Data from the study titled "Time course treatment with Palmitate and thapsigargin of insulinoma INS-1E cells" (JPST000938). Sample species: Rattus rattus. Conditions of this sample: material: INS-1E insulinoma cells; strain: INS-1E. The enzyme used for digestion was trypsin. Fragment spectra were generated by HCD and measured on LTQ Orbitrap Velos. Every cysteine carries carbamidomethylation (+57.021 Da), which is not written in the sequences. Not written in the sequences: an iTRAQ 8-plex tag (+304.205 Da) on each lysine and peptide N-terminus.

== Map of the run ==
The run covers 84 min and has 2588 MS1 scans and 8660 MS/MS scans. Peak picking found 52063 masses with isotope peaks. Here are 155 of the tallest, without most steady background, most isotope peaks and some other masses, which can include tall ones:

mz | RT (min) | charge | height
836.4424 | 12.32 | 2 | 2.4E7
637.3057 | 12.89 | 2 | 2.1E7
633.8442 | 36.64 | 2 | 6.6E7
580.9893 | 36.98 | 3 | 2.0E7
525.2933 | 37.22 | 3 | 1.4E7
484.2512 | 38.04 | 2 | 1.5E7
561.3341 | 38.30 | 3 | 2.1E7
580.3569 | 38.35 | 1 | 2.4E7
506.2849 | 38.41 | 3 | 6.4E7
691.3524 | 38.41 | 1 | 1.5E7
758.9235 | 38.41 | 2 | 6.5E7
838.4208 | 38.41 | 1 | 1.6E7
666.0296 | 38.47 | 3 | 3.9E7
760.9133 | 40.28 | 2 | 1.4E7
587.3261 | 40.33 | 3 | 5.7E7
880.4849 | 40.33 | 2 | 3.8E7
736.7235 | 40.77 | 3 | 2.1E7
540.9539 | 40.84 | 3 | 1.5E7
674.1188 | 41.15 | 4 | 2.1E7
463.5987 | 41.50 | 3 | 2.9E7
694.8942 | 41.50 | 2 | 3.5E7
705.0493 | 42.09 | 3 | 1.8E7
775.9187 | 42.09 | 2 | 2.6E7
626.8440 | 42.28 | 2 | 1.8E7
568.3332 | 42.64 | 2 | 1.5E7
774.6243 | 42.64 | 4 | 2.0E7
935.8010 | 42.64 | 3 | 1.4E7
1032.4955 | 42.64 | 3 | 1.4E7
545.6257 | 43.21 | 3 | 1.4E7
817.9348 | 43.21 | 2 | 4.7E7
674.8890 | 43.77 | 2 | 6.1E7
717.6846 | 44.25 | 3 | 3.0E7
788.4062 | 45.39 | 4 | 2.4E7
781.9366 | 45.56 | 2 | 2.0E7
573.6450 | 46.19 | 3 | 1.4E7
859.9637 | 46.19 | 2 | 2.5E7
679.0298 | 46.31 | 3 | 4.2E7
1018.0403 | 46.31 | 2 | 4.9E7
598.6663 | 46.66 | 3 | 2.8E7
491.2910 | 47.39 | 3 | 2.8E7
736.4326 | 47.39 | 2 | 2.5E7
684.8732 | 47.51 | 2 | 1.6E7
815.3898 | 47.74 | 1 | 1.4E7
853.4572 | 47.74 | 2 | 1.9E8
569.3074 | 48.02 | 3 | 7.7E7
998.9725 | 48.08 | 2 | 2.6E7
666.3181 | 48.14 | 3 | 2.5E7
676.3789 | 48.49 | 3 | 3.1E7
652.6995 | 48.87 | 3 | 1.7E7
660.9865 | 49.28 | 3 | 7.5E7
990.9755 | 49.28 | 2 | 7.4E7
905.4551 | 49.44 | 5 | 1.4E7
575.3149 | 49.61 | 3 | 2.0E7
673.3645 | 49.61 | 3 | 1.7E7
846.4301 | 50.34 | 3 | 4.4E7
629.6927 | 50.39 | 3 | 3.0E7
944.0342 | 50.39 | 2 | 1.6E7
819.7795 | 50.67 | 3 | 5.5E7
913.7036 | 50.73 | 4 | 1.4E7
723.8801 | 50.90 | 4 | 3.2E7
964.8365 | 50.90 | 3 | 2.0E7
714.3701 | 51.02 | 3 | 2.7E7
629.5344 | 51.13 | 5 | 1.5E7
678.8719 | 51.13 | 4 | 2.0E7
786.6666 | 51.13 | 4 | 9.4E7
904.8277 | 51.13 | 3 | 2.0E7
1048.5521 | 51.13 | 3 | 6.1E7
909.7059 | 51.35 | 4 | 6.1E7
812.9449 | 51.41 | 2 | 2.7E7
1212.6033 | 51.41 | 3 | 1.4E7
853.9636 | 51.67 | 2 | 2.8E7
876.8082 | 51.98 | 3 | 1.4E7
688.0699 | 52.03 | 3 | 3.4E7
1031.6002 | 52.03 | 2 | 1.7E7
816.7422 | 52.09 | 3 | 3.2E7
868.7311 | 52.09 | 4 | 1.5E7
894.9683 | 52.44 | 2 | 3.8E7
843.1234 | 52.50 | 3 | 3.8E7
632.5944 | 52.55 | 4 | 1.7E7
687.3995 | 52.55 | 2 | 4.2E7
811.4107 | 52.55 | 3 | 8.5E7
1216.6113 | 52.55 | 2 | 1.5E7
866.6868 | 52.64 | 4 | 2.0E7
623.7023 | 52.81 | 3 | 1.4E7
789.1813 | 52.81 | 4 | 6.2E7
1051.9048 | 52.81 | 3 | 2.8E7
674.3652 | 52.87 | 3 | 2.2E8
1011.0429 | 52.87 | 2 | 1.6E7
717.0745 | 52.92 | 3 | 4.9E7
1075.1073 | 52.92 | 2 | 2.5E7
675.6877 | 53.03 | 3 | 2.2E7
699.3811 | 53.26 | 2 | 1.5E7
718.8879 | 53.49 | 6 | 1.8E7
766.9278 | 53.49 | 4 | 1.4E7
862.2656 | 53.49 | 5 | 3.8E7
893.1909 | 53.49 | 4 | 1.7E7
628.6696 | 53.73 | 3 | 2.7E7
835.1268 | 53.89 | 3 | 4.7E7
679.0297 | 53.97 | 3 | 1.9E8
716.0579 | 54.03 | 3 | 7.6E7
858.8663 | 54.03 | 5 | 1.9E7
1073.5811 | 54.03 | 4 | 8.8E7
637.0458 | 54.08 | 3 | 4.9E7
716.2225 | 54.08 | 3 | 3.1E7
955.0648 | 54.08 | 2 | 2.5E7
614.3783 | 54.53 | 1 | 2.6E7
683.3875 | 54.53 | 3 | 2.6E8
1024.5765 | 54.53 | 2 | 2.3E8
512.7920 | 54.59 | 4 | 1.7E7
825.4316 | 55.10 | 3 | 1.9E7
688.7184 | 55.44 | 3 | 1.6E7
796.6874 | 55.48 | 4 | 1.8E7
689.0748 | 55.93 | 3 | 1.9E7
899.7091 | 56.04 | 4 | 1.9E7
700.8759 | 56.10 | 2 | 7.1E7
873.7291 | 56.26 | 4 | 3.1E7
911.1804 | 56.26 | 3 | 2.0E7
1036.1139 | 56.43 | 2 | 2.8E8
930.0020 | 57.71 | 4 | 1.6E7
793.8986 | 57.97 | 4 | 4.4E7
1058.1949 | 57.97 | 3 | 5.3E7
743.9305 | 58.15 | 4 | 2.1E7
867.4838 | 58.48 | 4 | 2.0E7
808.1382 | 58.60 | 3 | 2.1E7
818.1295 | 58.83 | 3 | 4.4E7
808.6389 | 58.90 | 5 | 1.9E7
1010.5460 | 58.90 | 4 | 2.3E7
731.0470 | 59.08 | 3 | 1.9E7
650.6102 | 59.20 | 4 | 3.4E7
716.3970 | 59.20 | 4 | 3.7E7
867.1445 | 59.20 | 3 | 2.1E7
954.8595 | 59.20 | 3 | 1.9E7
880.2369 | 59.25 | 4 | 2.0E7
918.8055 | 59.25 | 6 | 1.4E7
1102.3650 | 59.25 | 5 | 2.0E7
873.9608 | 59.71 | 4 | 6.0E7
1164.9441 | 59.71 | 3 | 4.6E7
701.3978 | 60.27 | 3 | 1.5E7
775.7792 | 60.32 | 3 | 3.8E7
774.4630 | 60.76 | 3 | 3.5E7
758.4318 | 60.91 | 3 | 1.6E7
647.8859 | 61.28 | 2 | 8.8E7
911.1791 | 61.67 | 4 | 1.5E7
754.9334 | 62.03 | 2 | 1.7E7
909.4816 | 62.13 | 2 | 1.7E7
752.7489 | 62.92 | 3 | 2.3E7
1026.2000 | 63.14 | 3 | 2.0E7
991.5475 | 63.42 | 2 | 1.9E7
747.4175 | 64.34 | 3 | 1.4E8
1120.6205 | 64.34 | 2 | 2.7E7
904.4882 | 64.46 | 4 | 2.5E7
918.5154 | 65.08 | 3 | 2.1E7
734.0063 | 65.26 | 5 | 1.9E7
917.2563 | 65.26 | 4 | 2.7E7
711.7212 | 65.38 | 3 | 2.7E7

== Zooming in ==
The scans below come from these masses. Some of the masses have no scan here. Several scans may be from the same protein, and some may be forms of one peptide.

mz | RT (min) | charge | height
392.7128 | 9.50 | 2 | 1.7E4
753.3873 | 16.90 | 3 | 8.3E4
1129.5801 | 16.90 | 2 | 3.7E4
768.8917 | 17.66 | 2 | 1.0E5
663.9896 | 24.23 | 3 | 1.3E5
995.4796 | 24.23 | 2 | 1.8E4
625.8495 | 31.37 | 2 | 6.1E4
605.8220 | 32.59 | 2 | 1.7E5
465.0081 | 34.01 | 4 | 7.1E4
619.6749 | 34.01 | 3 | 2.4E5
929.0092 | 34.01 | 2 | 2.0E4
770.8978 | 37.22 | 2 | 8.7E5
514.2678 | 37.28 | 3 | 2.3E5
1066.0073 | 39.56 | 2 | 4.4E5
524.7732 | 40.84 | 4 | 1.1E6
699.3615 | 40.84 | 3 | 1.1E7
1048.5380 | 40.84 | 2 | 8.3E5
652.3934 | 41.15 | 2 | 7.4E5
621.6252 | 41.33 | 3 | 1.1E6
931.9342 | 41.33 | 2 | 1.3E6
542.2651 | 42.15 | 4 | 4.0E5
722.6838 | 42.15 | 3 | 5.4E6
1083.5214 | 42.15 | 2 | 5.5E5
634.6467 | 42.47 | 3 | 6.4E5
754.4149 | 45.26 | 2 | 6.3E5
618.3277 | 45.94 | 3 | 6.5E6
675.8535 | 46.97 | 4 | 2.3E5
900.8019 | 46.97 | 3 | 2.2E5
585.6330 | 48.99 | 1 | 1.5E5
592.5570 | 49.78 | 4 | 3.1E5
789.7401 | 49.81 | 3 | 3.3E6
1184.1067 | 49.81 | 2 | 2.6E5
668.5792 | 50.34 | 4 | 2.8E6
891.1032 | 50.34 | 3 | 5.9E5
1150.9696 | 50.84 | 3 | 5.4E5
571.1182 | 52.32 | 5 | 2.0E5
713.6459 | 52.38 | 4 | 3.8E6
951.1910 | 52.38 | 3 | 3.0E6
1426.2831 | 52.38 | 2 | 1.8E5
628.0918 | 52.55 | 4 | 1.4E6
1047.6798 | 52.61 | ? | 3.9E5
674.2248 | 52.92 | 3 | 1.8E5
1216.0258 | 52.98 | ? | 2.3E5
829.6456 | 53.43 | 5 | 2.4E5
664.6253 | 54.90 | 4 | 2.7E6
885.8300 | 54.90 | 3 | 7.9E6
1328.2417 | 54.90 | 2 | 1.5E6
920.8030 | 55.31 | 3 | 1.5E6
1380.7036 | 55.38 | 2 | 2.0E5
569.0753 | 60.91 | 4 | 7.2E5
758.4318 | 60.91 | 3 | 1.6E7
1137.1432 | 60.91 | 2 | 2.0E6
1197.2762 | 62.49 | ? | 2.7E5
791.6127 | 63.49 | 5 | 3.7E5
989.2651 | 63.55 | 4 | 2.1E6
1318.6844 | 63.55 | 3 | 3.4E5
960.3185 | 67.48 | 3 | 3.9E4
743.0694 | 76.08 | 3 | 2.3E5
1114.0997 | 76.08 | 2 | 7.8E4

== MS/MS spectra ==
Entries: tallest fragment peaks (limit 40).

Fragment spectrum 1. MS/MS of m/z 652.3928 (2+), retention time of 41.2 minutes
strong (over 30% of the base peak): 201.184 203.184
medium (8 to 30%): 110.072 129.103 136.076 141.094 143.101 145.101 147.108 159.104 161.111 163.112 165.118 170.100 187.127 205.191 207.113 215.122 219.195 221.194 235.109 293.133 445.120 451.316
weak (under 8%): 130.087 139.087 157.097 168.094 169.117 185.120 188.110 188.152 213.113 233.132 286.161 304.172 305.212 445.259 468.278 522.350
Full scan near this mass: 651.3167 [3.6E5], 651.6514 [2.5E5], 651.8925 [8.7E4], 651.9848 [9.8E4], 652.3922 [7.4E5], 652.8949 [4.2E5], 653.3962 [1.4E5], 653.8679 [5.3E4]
Proposed sequence: no confident match

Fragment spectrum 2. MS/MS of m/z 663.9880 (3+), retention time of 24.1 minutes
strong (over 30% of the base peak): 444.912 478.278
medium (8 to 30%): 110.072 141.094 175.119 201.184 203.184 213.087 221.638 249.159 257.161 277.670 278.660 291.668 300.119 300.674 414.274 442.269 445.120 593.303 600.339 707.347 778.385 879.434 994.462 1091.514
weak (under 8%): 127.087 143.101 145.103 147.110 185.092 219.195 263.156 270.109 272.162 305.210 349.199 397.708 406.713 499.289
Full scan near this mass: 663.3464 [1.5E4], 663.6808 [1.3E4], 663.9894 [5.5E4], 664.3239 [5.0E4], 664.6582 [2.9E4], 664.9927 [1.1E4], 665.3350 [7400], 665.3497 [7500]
Proposed sequence: HTGPN(+0.98)SPDTANDGFVR
Estimated probability: 0.98
From: Heterogeneous nuclear ribonucleoprotein H (Hnrnph1, Q8VHV7, Rattus norvegicus) (or a close relative)
Fragment annotation:
mz,ion
110.072,imm(H)
175.119,y1+
185.092,int SP
213.087,int PN(+0.98)
221.638,b1++
257.161,y2-NH3+
263.156,b2-H2O++
270.109,int GPN(+0.98)
272.162,b2++
291.668,b3-H2O++
300.119,int PN(+0.98)S
300.674,b3++
305.210,whole tag
349.199,b4++
397.708,b5-H2O++
406.713,b5++
414.274,a1+
442.269,b1+
478.278,y4+
593.303,y5+
600.339,b3+
707.347,y6+
778.385,y7+
879.434,y8+
994.462,y9+
1091.514,y10+

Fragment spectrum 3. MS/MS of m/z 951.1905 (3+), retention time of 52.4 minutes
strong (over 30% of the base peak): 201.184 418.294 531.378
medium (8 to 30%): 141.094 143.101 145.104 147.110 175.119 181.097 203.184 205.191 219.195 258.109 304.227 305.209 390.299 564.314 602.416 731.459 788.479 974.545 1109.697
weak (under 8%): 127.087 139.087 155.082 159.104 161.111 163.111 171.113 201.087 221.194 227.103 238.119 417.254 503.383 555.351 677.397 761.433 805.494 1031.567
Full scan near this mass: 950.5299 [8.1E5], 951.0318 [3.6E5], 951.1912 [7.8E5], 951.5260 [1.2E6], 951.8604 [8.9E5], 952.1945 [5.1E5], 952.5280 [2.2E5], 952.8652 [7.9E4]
Proposed sequence: IIAEGAN(+0.98)GPTTPEADKIFLER
Estimated probability: 0.95
From: Glutamate dehydrogenase 1, mitochondrial (Glud1, P10860, Rattus norvegicus)
Fragment annotation:
mz,ion
127.087,int GP-CO
155.082,int GP
175.119,y1+
201.087,int AE
227.103,int PE
258.109,int AEG
305.209,whole tag
390.299,a1+
418.294,b1+
503.383,a2+
531.378,b2+
555.351,y6++
564.314,y4+
602.416,b3+
677.397,y5+
731.459,b4+
761.433,y10++
788.479,b5+
974.545,b7+
1031.567,b8+
1109.697,y6+

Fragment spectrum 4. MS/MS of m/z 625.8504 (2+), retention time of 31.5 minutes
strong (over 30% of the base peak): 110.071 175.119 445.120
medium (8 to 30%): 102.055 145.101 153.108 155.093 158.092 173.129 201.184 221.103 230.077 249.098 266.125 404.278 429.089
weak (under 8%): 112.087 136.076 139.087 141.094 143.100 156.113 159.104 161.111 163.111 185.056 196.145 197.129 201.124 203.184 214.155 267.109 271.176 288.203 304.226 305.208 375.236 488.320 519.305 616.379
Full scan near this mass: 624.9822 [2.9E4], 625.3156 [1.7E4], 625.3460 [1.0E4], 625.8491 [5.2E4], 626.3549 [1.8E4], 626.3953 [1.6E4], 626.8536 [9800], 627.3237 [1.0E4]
Proposed sequence: not identified

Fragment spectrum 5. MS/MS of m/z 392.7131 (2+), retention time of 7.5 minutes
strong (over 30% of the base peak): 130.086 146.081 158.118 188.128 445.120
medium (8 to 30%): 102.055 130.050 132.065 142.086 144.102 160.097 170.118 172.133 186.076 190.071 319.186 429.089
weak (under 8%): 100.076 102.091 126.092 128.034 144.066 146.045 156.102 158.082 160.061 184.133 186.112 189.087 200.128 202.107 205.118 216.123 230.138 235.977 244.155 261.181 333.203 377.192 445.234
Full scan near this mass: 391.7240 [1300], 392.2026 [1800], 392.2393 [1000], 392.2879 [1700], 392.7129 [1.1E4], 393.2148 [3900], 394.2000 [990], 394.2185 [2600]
Proposed sequence: unassigned

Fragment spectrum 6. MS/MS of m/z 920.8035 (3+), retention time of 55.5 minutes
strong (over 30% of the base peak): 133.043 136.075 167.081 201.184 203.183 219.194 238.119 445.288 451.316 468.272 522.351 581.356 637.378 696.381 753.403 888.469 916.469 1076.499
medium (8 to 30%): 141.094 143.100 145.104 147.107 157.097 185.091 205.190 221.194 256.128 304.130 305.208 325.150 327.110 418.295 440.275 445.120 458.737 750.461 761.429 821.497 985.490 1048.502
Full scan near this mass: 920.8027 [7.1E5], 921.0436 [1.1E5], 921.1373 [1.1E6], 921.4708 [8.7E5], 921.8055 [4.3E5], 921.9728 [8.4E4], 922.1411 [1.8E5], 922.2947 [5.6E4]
Proposed sequence: YLDGYCPSASSLAYSALDAK
Estimated probability: 0.99
From: Transmembrane protein 215 (Tmem215, D3ZI94, Rattus norvegicus)
Fragment annotation:
mz,ion
133.043,imm(C(cam))
136.075,imm(Y)
157.097,int PS-CO
167.081,int PS-H2O
185.091,int PS
238.119,int PSA-H2O
256.128,int PSA
305.208,whole tag
440.275,a1+
451.316,y1+
468.272,b1+
522.351,y2+
581.356,b2+
637.378,y3+
696.381,b3+
750.461,y4+
753.403,b4+
821.497,y5+
888.469,a5+
916.469,b5+
1048.502,a6+
1076.499,b6+

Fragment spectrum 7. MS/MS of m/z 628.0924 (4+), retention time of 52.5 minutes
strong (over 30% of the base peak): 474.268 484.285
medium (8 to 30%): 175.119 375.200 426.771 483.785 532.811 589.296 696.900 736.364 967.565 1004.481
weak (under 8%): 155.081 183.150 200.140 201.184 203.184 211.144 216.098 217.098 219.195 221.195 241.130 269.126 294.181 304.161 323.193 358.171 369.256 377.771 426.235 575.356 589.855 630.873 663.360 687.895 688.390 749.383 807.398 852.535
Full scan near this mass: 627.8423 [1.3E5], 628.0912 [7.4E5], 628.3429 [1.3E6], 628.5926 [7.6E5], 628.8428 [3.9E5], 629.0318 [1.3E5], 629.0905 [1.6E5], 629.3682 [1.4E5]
Proposed sequence: KDDPLTNLNT(-18.01)AFDVAER
Estimated probability: 0.60
Close rivals: KDDPLT(-18.01)NLNTAFDVAER, 0.30
These differ only in where the modification sits.
From: Alpha-actinin-1 (Actn1, Q9Z1P2, Rattus norvegicus)
Fragment annotation for the first candidate:
mz,ion
155.081,int T(-18.01)A
175.119,y1+
183.150,int PL-CO
211.144,int PL
216.098,int TN
269.126,int NT(-18.01)A
304.161,y2+
358.171,y3-NH3+
369.256,b1++
375.200,y3+
426.235,int PLTN
426.771,b2++
474.268,y4+
484.285,b3++
532.811,b4++
589.296,y5+
630.873,b6-H2O++
687.895,b7-H2O++
688.390,b7-NH3++
696.900,b7++
736.364,y6+
807.398,y7+
852.535,b2+
967.565,b3+
1004.481,y9+

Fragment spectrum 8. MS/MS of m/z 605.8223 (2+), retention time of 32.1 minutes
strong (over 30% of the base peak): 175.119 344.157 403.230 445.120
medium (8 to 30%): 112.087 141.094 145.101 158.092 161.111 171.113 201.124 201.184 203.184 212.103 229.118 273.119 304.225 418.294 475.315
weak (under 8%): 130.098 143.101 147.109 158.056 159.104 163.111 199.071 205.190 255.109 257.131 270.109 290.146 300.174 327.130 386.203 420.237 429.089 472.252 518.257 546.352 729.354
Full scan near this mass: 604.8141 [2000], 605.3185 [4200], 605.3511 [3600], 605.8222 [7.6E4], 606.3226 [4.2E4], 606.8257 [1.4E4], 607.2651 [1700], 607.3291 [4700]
Proposed sequence: LGAM(+15.99)DLDR
Estimated probability: 0.99
From: WD repeat-containing protein 43 (Wdr43, G3V920, Rattus norvegicus)
Fragment annotation:
mz,ion
112.087,imm(R-NH3)
158.092,y1-NH3+
175.119,y1+
201.124,int DL-CO
229.118,int DL
273.119,y2-NH3+
290.146,y2+
386.203,y3-NH3+
403.230,y3+
418.294,b1+
475.315,b2+
518.257,y4+
546.352,b3+
729.354,y7-CH4SO+

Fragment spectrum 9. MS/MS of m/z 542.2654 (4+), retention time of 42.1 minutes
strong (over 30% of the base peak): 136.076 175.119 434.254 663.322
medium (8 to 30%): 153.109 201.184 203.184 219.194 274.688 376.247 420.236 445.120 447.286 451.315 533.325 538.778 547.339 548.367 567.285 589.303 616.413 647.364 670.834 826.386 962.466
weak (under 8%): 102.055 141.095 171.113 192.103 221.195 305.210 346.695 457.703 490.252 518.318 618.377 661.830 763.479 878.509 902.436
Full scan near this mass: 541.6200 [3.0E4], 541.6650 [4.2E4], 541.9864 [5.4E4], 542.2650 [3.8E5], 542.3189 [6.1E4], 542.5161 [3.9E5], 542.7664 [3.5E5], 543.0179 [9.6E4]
Proposed sequence: ENDYYTPTGEFRVDR
Estimated probability: 0.99
From: Dolichyl-diphosphooligosaccharide--protein glycosyltransferase subunit STT3A (Stt3a, A0A8I6AND0, Rattus norvegicus)
Fragment annotation:
mz,ion
102.055,imm(E)
136.076,imm(Y)
175.119,y1+
305.210,whole tag
346.695,y5++
434.254,b1+
490.252,y8++
538.778,y9++
589.303,y10++
661.830,y11-H2O++
663.322,b3+
670.834,y11++
826.386,b4+
962.466,y8-NH3+

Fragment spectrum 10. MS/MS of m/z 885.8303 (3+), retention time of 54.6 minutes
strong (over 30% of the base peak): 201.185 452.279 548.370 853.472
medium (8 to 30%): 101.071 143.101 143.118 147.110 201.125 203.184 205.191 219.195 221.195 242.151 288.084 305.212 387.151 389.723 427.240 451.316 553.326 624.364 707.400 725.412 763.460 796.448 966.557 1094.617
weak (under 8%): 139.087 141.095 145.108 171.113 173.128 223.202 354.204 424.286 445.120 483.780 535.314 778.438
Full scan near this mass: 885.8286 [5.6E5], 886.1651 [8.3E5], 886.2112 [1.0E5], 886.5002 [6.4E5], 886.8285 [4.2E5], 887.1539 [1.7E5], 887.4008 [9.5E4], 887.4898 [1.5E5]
Proposed sequence: FTATAGIQVVGDDLTVTNPK
Estimated probability: 0.99
From: Alpha-enolase (Eno1, P04764, Rattus norvegicus)
Fragment annotation:
mz,ion
101.071,imm(Q)
143.118,int GI-CO
171.113,int GI
173.128,int TV-CO
201.125,int TV
242.151,int IQ
288.084,int GDD
305.212,whole tag
387.151,int VGDD
424.286,a1+
451.316,y1+
452.279,b1+
535.314,b2-H2O+
548.370,y2+
553.326,b2+
624.364,b3+
707.400,b4-H2O+
725.412,b4+
763.460,y4+
778.438,b5-H2O+
796.448,b5+
853.472,b6+
966.557,b7+
1094.617,b8+

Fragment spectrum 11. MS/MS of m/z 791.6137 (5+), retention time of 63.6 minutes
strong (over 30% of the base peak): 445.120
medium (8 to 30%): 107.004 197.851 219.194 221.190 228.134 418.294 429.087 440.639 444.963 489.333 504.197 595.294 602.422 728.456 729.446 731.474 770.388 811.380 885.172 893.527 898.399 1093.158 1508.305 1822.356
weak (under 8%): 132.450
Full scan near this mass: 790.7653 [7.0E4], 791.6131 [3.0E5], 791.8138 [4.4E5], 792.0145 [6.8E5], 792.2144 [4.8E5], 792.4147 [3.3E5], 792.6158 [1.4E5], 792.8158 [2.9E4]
Proposed sequence: LALGSFVEEYNNKVQLVGLDEESSEFICR
Estimated probability: 0.90
From: DDB1- and CUL4-associated factor 7 (Dcaf7, A6HJZ8, Rattus norvegicus)
Fragment annotation:
mz,ion
418.294,b1+
489.333,b2+
595.294,y4+
602.422,b3+
728.456,b5-H2O+
811.380,y6+
893.527,b6+
898.399,y7+

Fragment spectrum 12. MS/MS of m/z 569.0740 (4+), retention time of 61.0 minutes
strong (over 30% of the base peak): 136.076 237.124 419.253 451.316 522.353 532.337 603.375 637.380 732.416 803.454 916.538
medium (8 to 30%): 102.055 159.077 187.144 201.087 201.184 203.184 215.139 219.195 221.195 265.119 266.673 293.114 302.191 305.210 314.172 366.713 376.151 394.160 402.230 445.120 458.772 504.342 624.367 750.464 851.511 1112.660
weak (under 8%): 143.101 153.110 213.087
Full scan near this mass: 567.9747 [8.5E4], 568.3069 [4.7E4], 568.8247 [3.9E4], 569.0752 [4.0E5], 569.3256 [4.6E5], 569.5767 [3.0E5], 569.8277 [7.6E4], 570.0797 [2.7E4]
Proposed sequence: NLAEALLTYETLDAK
Estimated probability: 0.99
From: ATP-dependent zinc metalloprotease YME1L1 (Yme1l1, Q925S8, Rattus norvegicus)
Fragment annotation:
mz,ion
102.055,imm(E)
136.076,imm(Y)
187.144,int LT-CO
201.087,int AE
215.139,int LT
237.124,int TY-CO
265.119,int TY
293.114,int YE
305.210,whole tag
314.172,int LAE
376.151,int TYE-H2O
394.160,int TYE
419.253,b1+
451.316,y1+
504.342,a2+
522.353,y2+
532.337,b2+
603.375,b3+
637.380,y3+
732.416,b4+
750.464,y4+
803.454,b5+
851.511,y5+
916.538,b6+
1112.660,b8-H2O+

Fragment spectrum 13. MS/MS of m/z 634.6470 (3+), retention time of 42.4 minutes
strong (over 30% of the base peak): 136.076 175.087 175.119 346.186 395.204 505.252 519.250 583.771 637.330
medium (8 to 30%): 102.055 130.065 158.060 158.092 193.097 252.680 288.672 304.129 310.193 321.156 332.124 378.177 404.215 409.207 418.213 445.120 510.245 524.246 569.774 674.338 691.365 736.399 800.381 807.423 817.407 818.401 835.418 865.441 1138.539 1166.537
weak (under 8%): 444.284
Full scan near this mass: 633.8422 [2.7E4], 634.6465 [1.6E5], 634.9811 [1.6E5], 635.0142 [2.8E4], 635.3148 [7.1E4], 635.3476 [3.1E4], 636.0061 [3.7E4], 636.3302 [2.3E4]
Proposed sequence: RDDGSW(+15.99)EVIEGYR
Estimated probability: 0.75
From: Glutamate dehydrogenase 1, mitochondrial (Glud1, P10860, Rattus norvegicus), if the peptide is right
Fragment annotation:
mz,ion
102.055,imm(E)
136.076,imm(Y)
158.092,y1-NH3+
175.119,y1+
288.672,b2++
304.129,int W(+15.99)E-CO
321.156,y2-NH3+
332.124,int W(+15.99)E
346.186,b3++
378.177,y3-NH3+
395.204,y3+
409.207,b5-H2O++
418.213,b5++
510.245,b6-H2O++
519.250,b6++
524.246,y4+
583.771,b7++
637.330,y5+
674.338,b3-NH3+
691.365,b3+
736.399,y6+
807.423,a5+
817.407,b5-H2O+
818.401,b5-NH3+
835.418,b5+
865.441,y7+
1138.539,a7+
1166.537,b7+

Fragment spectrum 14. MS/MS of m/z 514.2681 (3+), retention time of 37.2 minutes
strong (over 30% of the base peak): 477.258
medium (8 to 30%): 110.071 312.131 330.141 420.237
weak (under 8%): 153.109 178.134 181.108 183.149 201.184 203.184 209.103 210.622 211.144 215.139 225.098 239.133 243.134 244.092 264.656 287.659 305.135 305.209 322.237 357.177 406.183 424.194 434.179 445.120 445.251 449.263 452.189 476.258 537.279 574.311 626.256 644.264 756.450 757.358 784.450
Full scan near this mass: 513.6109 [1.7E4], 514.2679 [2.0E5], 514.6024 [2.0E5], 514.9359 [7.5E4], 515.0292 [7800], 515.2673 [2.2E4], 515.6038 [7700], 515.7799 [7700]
Proposed sequence: DGPPLLENAHSS
Estimated probability: 0.99
From: Son of sevenless homolog 1 (Drosophila) (Sos1, A6H9Q3, Rattus norvegicus)
Fragment annotation:
mz,ion
110.071,imm(H)
181.108,int AH-CO
183.149,int PL-CO
209.103,int AH
211.144,int PL
215.139,int LE-CO
225.098,int HS
243.134,int LE
244.092,int EN
305.209,whole tag
312.131,y3-H2O+
330.141,y3+
357.177,int LEN
420.237,b1+
449.263,a2+
452.189,int ENAH
477.258,b2+
574.311,b3+
626.256,y6-H2O+
644.264,y6+
756.450,a5+
757.358,y7+
784.450,b5+

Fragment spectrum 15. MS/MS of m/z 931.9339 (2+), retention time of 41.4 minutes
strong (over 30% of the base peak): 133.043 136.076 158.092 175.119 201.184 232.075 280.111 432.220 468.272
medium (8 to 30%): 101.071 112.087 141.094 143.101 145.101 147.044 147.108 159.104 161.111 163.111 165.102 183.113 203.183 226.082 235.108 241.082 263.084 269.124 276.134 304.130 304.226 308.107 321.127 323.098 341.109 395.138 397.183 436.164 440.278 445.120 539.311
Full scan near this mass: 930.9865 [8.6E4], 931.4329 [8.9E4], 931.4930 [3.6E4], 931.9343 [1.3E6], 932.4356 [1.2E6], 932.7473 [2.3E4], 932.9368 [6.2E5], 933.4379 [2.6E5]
Proposed sequence: YACFQVENDQER
Estimated probability: 0.90
From: SEC24 homolog C, COPII coat complex component (Sec24c, A0A0G2K626, Rattus norvegicus)
Fragment annotation:
mz,ion
101.071,imm(Q)
112.087,imm(R-NH3)
133.043,imm(C(cam))
136.076,imm(Y)
158.092,y1-NH3+
175.119,y1+
432.220,y3+
436.164,int CFQ
440.278,a1+
468.272,b1+
539.311,b2+

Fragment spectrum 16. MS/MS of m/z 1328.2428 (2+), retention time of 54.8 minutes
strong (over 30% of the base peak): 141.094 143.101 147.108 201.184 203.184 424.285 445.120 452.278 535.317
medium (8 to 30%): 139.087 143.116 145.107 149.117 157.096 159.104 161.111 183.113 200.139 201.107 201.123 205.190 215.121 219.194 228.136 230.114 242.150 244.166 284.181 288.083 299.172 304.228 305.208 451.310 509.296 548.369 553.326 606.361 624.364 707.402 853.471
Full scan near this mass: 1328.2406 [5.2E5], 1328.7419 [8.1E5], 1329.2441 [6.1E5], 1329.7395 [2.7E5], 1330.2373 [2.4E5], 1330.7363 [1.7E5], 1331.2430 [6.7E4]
The same neutral mass as scan 10, in a different charge state and at about the same time. Shared peaks include scan 10's b1+, b2+, b3+, b6+, y1+ and y2+.
Proposed sequence: FTATAGIQVVGDDLTVTNPK
Estimated probability: 0.90
From: Alpha-enolase (Eno1, P04764, Rattus norvegicus)
Fragment annotation:
mz,ion
230.114,int TAG
242.150,int AGI
288.083,int GDD
299.172,int GIQ
305.208,whole tag
424.285,a1+
451.310,y1+
452.278,b1+
535.317,b2-H2O+
548.369,y2+
553.326,b2+
606.361,b3-H2O+
624.364,b3+
707.402,b4-H2O+
853.471,b6+

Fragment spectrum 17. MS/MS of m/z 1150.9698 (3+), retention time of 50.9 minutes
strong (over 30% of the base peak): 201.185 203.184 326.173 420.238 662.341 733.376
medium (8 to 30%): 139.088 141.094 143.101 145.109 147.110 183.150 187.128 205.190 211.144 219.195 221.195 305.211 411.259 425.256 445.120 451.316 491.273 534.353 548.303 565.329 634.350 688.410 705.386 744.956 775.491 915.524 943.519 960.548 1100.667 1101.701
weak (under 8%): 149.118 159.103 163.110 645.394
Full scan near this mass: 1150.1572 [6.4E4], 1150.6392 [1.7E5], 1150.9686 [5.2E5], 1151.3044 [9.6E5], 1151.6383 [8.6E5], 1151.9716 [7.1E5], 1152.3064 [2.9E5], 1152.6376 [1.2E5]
Proposed sequence: DAGNAPLKILAQDGEGQPIDIQM(+15.99)K
Estimated probability: 0.90
From: Filamin B (Flnb, A0A0G2JXT8, Rattus norvegicus)
Fragment annotation:
mz,ion
305.211,whole tag
326.173,int PID
420.238,b1+
451.316,y1+
491.273,b2+
534.353,y2-CH4SO+
548.303,b3+
634.350,a4+
662.341,b4+
688.410,b8++
705.386,a5+
733.376,b5+
744.956,b9++
775.491,y4-CH4SO+
915.524,a7+
943.519,b7+
1100.667,y7-CH4SO+

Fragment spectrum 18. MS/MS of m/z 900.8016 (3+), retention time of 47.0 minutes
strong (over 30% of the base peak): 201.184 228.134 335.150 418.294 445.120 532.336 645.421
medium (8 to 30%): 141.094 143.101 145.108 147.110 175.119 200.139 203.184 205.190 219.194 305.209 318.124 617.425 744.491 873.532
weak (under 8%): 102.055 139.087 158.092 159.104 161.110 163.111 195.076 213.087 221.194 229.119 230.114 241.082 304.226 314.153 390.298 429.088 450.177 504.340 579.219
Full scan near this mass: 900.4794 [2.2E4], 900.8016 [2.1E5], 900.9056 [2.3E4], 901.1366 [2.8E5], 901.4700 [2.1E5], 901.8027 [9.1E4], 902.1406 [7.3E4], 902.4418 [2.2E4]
Proposed sequence: LNIVETQEEETVKEDCR
Estimated probability: 0.99
From: cGMP-inhibited 3',5'-cyclic phosphodiesterase 3B (Pde3b, Q63085, Rattus norvegicus)
Fragment annotation:
mz,ion
102.055,imm(E)
158.092,y1-NH3+
175.119,y1+
200.139,int NI-CO
228.134,int NI
229.119,int VE
230.114,int TQ
305.209,whole tag
318.124,y2-NH3+
335.150,y2+
390.298,a1+
418.294,b1+
450.177,y3+
504.340,a2+
532.336,b2+
579.219,y4+
617.425,a3+
645.421,b3+
744.491,b4+
873.532,b5+

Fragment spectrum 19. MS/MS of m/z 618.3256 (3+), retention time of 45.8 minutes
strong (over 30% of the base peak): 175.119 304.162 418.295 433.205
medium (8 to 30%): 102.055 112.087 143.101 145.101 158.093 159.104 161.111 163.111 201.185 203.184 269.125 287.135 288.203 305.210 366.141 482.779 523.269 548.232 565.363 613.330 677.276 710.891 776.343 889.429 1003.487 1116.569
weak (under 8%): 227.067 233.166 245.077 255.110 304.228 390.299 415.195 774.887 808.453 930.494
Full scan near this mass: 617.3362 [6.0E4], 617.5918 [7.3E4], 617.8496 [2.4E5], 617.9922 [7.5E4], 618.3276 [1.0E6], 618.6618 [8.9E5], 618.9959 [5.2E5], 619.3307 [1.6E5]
Proposed sequence: LFQDRLVEDEER
Estimated probability: 0.99
From: Cytoplasmic dynein 1 heavy chain 1 (Dync1h1, P38650, Rattus norvegicus)
Fragment annotation:
mz,ion
102.055,imm(E)
112.087,imm(R-NH3)
158.093,y1-NH3+
175.119,y1+
227.067,int ED-H2O
245.077,int ED
287.135,y2-NH3+
304.162,y2+
305.210,whole tag
390.299,a1+
415.195,y3-H2O+
418.295,b1+
433.205,y3+
482.779,b5++
523.269,y8++
548.232,y4+
565.363,b2+
677.276,y5+
710.891,b9++
776.343,y6+
808.453,b4+
889.429,y7+

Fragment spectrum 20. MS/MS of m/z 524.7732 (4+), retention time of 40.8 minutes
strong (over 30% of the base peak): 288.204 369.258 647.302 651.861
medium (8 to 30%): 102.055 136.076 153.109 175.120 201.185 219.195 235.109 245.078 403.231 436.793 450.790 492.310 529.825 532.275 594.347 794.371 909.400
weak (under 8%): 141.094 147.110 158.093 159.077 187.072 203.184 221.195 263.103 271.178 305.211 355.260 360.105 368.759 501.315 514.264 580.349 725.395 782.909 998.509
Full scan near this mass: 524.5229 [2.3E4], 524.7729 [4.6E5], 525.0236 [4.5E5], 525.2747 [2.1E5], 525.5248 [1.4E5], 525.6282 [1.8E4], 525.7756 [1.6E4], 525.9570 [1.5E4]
Proposed sequence: KYTGEDFDEDLR
Estimated probability: 0.99
From: Cytoplasmic dynein 1 heavy chain 1 (Dync1h1, P38650, Rattus norvegicus)
Fragment annotation:
mz,ion
102.055,imm(E)
136.076,imm(Y)
158.093,y1-NH3+
159.077,int TG
175.120,y1+
187.072,int GE
235.109,int DF-CO
245.078,int ED
263.103,int DF
271.178,y2-NH3+
288.204,y2+
305.211,whole tag
360.105,int DED
369.258,b1++
403.231,y3+
450.790,b2++
492.310,b3-H2O++
501.315,b3++
514.264,y4-H2O+
529.825,b4++
532.275,y4+
594.347,b5++
647.302,y5+
651.861,b6++
725.395,b7++
782.909,b8++
794.371,y6+
909.400,y7+

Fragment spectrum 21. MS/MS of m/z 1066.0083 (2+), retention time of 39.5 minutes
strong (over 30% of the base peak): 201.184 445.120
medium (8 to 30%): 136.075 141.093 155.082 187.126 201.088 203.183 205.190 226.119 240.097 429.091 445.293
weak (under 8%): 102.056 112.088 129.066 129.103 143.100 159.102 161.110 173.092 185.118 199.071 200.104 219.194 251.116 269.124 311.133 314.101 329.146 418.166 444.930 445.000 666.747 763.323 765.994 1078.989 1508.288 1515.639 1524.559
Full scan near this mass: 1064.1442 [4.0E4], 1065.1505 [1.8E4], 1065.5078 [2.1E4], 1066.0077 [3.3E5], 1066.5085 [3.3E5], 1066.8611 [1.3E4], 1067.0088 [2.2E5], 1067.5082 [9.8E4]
Proposed sequence: unidentified

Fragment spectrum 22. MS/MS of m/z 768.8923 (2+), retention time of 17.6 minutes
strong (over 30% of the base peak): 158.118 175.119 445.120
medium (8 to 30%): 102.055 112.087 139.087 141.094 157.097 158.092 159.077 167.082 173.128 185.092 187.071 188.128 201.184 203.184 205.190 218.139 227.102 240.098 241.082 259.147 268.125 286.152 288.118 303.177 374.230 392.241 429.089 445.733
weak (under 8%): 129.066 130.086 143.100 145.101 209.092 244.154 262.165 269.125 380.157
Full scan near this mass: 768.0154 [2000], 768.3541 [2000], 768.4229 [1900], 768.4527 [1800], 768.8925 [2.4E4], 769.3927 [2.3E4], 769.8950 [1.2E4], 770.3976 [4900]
Proposed sequence: SLEPSTGEEQR
Estimated probability: 0.90
From: tRNA methyltransferase 10 homolog C (Trmt10c, Q5U2R4, Rattus norvegicus)
Fragment annotation:
mz,ion
102.055,imm(E)
112.087,imm(R-NH3)
158.092,y1-NH3+
175.119,y1+
286.152,y2-NH3+
303.177,y2+
392.241,b1+

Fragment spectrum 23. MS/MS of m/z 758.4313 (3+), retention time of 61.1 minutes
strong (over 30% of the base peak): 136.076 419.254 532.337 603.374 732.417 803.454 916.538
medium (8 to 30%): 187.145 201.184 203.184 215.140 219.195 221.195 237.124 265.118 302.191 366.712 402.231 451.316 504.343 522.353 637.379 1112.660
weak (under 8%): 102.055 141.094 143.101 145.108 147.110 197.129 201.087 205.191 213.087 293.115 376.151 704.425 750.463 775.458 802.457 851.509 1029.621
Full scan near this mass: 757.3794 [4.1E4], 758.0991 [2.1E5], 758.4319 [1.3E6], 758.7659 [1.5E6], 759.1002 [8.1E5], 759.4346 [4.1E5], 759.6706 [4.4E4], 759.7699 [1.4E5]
The same neutral mass as scan 12, in a different charge state and at about the same time. The peaks in common include that scan's b4+, b5+, b6+, y1+, y2+, y3+, y4+ and y5+.
Proposed sequence: NLAEALLTYETLDAK
Estimated probability: 0.99
From: ATP-dependent zinc metalloprotease YME1L1 (Yme1l1, Q925S8, Rattus norvegicus)
Fragment annotation:
mz,ion
102.055,imm(E)
136.076,imm(Y)
187.145,int LT-CO
197.129,int LT-H2O
201.087,int AE
215.140,int LT
237.124,int TY-CO
265.118,int TY
293.115,int YE
419.254,b1+
451.316,y1+
504.343,a2+
522.353,y2+
532.337,b2+
603.374,b3+
637.379,y3+
704.425,a4+
732.417,b4+
750.463,y4+
775.458,a5+
803.454,b5+
851.509,y5+
916.538,b6+
1029.621,b7+
1112.660,b8-H2O+

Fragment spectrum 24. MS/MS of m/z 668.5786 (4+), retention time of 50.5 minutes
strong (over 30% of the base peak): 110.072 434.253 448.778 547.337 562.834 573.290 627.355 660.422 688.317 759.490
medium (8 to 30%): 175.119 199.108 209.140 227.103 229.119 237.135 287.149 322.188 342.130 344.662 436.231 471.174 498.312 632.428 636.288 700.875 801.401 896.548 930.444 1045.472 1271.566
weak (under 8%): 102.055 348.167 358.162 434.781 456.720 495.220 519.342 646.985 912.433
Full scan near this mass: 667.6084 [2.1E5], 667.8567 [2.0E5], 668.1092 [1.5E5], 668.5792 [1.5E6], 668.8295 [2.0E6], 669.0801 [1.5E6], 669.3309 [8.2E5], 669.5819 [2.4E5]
Proposed sequence: ELLVHVEEM(+15.99)PEDELDHNFR
Estimated probability: 0.99
From: RCG28487 (Gbp7, A6HW64, Rattus norvegicus)
Fragment annotation:
mz,ion
102.055,imm(E)
110.072,imm(H)
175.119,y1+
199.108,int PE-CO
209.140,int VH-CO
227.103,int PE
229.119,int VE
237.135,int VH
287.149,y4++
322.188,y2+
342.130,int PED
344.662,y5++
358.162,int VEE
434.253,b1+
436.231,y3+
448.778,b5++
456.720,y7-H2O++
471.174,int PEDE
495.220,int HVEE
498.312,b6++
519.342,a2+
547.337,b2+
562.834,b7++
573.290,y4+
627.355,b8++
632.428,a3+
636.288,y10++
660.422,b3+
688.317,y5+
700.875,b9++
759.490,b4+
801.401,y6+
896.548,b5+
912.433,y7-H2O+
930.444,y7+
1045.472,y8+
1271.566,y10+

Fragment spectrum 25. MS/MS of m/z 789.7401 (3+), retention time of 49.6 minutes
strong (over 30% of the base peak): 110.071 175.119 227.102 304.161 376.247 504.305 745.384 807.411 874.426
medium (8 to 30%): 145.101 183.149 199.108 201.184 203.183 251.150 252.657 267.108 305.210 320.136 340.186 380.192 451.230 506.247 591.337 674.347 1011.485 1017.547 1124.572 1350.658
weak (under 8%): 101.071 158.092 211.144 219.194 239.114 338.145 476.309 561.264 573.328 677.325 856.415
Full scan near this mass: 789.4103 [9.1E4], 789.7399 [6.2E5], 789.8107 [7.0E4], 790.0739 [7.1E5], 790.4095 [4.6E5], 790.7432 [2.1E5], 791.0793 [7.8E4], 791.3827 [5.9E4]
Proposed sequence: AQSTDPLPELHEALQEER
Estimated probability: 0.99
From: Nesprin-2 (Syne2, A0A8I5ZNW6, Rattus norvegicus)
Fragment annotation:
mz,ion
101.071,imm(Q)
110.071,imm(H)
158.092,y1-NH3+
175.119,y1+
183.149,int PL-CO
199.108,int PE-CO
211.144,int PL
227.102,int PE
239.114,int HE-CO
251.150,int LH
267.108,int HE
304.161,y2+
305.210,whole tag
320.136,int HEA-H2O
338.145,int HEA
340.186,int LPE
376.247,b1+
380.192,int ELH
451.230,int LHEA
476.309,a2+
504.305,b2+
506.247,y8++
561.264,y4+
573.328,b3-H2O+
591.337,b3+
674.347,y5+
677.325,int PELHEA
745.384,y6+
807.411,b5+
856.415,y7-H2O+
874.426,y7+
1011.485,y8+
1017.547,b7+
1124.572,y9+
1350.658,y11+

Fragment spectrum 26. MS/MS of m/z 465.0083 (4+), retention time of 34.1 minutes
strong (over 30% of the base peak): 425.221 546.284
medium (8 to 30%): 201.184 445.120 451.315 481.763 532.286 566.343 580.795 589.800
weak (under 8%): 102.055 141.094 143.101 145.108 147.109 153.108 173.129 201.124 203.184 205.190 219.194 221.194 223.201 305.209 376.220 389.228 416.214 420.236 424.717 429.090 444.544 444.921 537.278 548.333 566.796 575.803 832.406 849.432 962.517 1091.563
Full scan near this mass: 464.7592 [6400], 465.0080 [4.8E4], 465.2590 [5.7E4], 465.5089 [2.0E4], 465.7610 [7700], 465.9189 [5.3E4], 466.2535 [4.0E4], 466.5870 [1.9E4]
Proposed sequence: DRGTDLESLDK
Estimated probability: 0.99
From: ATP-dependent zinc metalloprotease YME1L1 (Yme1l1, Q925S8, Rattus norvegicus)
Fragment annotation:
mz,ion
102.055,imm(E)
173.129,int SL-CO
201.124,int SL
305.209,whole tag
416.214,b5-H2O++
420.236,b1+
425.221,b5++
451.315,y1+
481.763,b6++
537.278,b7-H2O++
546.284,b7++
548.333,y2-H2O+
566.343,y2+
580.795,b8-H2O++
589.800,b8++
832.406,b5-NH3+
849.432,b5+
962.517,b6+
1091.563,b7+

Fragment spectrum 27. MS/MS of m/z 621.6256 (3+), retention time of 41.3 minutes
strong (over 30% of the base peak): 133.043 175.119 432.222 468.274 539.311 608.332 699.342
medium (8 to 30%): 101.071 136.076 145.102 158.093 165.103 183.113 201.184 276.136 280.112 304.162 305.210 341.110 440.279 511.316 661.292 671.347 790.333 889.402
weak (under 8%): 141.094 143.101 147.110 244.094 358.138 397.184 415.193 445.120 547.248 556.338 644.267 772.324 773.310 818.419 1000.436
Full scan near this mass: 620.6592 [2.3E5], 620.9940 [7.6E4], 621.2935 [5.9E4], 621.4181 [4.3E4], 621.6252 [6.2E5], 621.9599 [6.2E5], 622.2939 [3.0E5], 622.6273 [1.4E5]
Same neutral mass as scan 15, in a different charge state and at about the same time. The peaks in common include scan 15's b1+, b2+, y1+ and y3+.
Proposed sequence: YACFQVENDQER
Estimated probability: 0.99
From: SEC24 homolog C, COPII coat complex component (Sec24c, A0A0G2K626, Rattus norvegicus)
Fragment annotation:
mz,ion
101.071,imm(Q)
133.043,imm(C(cam))
136.076,imm(Y)
158.093,y1-NH3+
175.119,y1+
244.094,int EN
276.136,int FQ
304.162,y2+
305.210,whole tag
358.138,int NDQ
415.193,y3-NH3+
432.222,y3+
440.279,a1+
468.274,b1+
511.316,a2+
539.311,b2+
547.248,y4+
644.267,y5-NH3+
661.292,y5+
671.347,a3+
699.342,b3+
772.324,y6-H2O+
773.310,y6-NH3+
790.333,y6+
889.402,y7+
1000.436,y8-NH3+

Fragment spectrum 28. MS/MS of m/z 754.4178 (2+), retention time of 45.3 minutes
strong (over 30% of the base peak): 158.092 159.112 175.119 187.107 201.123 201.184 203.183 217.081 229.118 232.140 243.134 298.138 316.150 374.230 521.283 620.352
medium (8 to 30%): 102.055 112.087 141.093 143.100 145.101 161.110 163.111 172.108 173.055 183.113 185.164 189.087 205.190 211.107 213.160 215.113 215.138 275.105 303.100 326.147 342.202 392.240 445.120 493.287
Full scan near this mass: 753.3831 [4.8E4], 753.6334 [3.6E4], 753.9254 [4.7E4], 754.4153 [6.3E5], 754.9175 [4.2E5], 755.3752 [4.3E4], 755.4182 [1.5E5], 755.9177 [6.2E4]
Proposed sequence: SEVLEVSVEGR
Estimated probability: 0.99
From: Autophagy-related protein 101 (Atg101, Q6AY69, Rattus norvegicus)
Fragment annotation:
mz,ion
102.055,imm(E)
112.087,imm(R-NH3)
158.092,y1-NH3+
175.119,y1+
215.113,y2-NH3+
232.140,y2+
298.138,int EVS-H2O
316.150,int EVS
342.202,int EVL
392.240,b1+
493.287,a2+
521.283,b2+
620.352,b3+

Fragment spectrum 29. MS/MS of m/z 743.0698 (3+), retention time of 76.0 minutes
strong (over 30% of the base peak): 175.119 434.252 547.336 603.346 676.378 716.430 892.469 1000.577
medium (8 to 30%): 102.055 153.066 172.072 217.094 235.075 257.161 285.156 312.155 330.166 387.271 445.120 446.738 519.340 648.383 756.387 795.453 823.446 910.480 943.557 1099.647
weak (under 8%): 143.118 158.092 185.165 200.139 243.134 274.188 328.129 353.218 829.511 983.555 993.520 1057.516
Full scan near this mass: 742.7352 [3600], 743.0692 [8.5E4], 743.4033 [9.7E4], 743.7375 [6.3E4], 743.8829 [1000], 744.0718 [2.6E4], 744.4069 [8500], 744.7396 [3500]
Proposed sequence: ELEFSM(+15.99)AVGNLISELVR
Estimated probability: 0.99
From: Cullin-9 (Cul9, A0A0G2K652, Rattus norvegicus)
Fragment annotation:
mz,ion
102.055,imm(E)
158.092,y1-NH3+
172.072,int GN
175.119,y1+
235.075,int SM(+15.99)
243.134,int LE
257.161,y2-NH3+
274.188,y2+
285.156,int GNL
312.155,int ISE-H2O
330.166,int ISE
387.271,y3+
434.252,b1+
519.340,a2+
547.336,b2+
603.346,y5+
648.383,a3+
676.378,b3+
716.430,y6+
795.453,a4+
823.446,b4+
829.511,y7+
892.469,b5-H2O+
910.480,b5+
943.557,y8+
983.555,y9-NH3+
993.520,b6-CH4SO+
1000.577,y9+
1057.516,b6+
1099.647,y10+

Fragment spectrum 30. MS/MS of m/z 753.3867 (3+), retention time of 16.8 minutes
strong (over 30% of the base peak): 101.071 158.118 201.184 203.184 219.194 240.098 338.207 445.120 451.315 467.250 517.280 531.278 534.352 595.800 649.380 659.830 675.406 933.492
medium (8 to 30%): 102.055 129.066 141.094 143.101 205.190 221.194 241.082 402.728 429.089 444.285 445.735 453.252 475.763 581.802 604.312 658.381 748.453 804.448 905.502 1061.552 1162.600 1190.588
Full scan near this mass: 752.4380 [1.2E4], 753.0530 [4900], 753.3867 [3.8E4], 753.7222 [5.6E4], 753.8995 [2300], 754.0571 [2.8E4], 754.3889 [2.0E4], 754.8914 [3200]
Proposed sequence: RVDEEQEQQVDM(+15.99)K
Estimated probability: 0.99
From: Alpha-mannosidase (Man2a2, A0A0G2JWG1, Rattus norvegicus)
Fragment annotation:
mz,ion
101.071,imm(Q)
102.055,imm(E)
338.207,b3++
402.728,b4++
451.315,y1+
467.250,b5++
531.278,b6++
534.352,y2-CH4SO+
595.800,b7++
649.380,y3-CH4SO+
658.381,b3-NH3+
659.830,b8++
675.406,b3+
748.453,y4-CH4SO+
804.448,b4+
905.502,a5+
933.492,b5+
1061.552,b6+
1162.600,a7+
1190.588,b7+

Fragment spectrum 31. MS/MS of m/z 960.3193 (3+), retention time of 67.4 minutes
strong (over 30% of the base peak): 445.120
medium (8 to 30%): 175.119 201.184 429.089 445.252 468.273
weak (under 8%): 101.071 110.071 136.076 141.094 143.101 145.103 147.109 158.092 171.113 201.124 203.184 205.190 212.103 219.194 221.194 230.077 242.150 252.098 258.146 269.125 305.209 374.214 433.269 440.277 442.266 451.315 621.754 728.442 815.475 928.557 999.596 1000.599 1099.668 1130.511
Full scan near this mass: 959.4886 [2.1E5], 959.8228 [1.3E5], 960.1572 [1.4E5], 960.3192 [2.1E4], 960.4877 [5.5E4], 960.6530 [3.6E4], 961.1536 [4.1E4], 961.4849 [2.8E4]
Proposed sequence: none found

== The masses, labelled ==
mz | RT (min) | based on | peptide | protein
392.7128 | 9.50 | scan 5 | unassigned | -
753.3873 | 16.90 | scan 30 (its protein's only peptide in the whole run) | RVDEEQEQQVDM(+15.99)K | Man2a2 (rests on one peptide)
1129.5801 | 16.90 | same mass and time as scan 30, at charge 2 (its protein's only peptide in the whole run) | RVDEEQEQQVDM(+15.99)K | Man2a2 (rests on one peptide)
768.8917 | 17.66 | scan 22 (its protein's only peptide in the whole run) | SLEPSTGEEQR | Trmt10c (rests on one peptide)
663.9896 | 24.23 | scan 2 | HTGPN(+0.98)SPDTANDGFVR | Hnrnph1 (or a close relative)
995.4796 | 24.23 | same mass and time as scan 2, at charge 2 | HTGPN(+0.98)SPDTANDGFVR | Hnrnph1 (or a close relative)
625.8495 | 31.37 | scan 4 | unassigned | -
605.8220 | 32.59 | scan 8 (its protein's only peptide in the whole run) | LGAM(+15.99)DLDR | Wdr43 (rests on one peptide)
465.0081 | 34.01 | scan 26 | DRGTDLESLDK | Yme1l1
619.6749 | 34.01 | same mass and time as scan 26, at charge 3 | DRGTDLESLDK | Yme1l1
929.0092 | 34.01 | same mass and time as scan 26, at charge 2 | DRGTDLESLDK | Yme1l1
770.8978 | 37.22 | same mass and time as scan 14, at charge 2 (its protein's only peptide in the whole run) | DGPPLLENAHSS | Sos1 (rests on one peptide)
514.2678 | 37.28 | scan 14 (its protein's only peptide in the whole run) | DGPPLLENAHSS | Sos1 (rests on one peptide)
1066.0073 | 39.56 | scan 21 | unassigned | -
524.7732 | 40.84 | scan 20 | KYTGEDFDEDLR | Dync1h1
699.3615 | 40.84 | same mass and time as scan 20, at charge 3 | KYTGEDFDEDLR | Dync1h1
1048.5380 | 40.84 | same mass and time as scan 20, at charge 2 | KYTGEDFDEDLR | Dync1h1
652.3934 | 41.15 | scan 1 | unassigned | -
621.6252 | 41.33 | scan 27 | YACFQVENDQER | Sec24c
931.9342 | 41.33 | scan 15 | YACFQVENDQER | Sec24c
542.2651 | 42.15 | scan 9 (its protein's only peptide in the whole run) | ENDYYTPTGEFRVDR | Stt3a (rests on one peptide)
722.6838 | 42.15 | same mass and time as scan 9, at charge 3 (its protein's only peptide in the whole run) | ENDYYTPTGEFRVDR | Stt3a (rests on one peptide)
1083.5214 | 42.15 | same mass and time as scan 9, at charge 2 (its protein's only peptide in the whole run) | ENDYYTPTGEFRVDR | Stt3a (rests on one peptide)
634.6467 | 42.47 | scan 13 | RDDGSW(+15.99)EVIEGYR (uncertain) | Glud1, if the peptide is right
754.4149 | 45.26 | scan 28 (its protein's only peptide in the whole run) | SEVLEVSVEGR | Atg101 (rests on one peptide)
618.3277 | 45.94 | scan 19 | LFQDRLVEDEER | Dync1h1
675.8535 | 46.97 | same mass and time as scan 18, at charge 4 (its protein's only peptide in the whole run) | LNIVETQEEETVKEDCR | Pde3b (rests on one peptide)
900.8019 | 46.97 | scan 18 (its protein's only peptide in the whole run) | LNIVETQEEETVKEDCR | Pde3b (rests on one peptide)
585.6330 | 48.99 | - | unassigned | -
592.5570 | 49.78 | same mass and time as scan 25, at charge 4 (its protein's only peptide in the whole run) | AQSTDPLPELHEALQEER | Syne2 (rests on one peptide)
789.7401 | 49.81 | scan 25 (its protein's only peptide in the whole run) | AQSTDPLPELHEALQEER | Syne2 (rests on one peptide)
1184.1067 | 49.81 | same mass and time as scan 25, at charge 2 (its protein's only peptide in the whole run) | AQSTDPLPELHEALQEER | Syne2 (rests on one peptide)
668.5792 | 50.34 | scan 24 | ELLVHVEEM(+15.99)PEDELDHNFR | Gbp7
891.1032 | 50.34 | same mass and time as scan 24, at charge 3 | ELLVHVEEM(+15.99)PEDELDHNFR | Gbp7
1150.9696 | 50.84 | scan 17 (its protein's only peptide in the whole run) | DAGNAPLKILAQDGEGQPIDIQM(+15.99)K | Flnb (rests on one peptide)
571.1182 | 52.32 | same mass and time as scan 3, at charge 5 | IIAEGAN(+0.98)GPTTPEADKIFLER | Glud1
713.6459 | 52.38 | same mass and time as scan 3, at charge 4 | IIAEGAN(+0.98)GPTTPEADKIFLER | Glud1
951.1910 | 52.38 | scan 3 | IIAEGAN(+0.98)GPTTPEADKIFLER | Glud1
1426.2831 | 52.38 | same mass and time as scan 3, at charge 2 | IIAEGAN(+0.98)GPTTPEADKIFLER | Glud1
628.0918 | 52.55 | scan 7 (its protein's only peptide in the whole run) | KDDPLTNLNT(-18.01)AFDVAER (site uncertain) | Actn1 (rests on one peptide)
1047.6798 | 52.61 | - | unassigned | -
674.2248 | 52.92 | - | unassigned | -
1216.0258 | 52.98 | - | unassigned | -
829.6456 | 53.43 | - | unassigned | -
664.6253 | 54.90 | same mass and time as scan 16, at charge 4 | FTATAGIQVVGDDLTVTNPK | Eno1
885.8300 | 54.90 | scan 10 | FTATAGIQVVGDDLTVTNPK | Eno1
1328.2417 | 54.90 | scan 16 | FTATAGIQVVGDDLTVTNPK | Eno1
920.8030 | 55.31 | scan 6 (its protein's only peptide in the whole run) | YLDGYCPSASSLAYSALDAK | Tmem215 (rests on one peptide)
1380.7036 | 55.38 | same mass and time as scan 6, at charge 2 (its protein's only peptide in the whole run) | YLDGYCPSASSLAYSALDAK | Tmem215 (rests on one peptide)
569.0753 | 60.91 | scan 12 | NLAEALLTYETLDAK | Yme1l1
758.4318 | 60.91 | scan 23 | NLAEALLTYETLDAK | Yme1l1
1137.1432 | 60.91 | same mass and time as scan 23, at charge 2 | NLAEALLTYETLDAK | Yme1l1
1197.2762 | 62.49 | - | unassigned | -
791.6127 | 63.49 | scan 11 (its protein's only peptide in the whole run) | LALGSFVEEYNNKVQLVGLDEESSEFICR | Dcaf7 (rests on one peptide)
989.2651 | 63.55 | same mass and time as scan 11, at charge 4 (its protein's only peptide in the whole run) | LALGSFVEEYNNKVQLVGLDEESSEFICR | Dcaf7 (rests on one peptide)
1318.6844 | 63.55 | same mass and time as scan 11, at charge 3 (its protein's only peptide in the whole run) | LALGSFVEEYNNKVQLVGLDEESSEFICR | Dcaf7 (rests on one peptide)
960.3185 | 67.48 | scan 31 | unassigned | -
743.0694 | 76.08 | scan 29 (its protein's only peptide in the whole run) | ELEFSM(+15.99)AVGNLISELVR | Cul9 (rests on one peptide)
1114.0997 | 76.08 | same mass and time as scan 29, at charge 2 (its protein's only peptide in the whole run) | ELEFSM(+15.99)AVGNLISELVR | Cul9 (rests on one peptide)

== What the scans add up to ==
- Scans 12, 23 and 26: 2 peptides of ATP-dependent zinc metalloprotease YME1L1 (Yme1l1, Q925S8, Rattus norvegicus). These scans cover residues 185-195 and 687-701 of its 715 residues.
- Scans 19 and 20: 2 peptides of Cytoplasmic dynein 1 heavy chain 1 (Dync1h1, P38650, Rattus norvegicus). These scans cover residues 2830-2841 and 2964-2975 of its 4644 residues.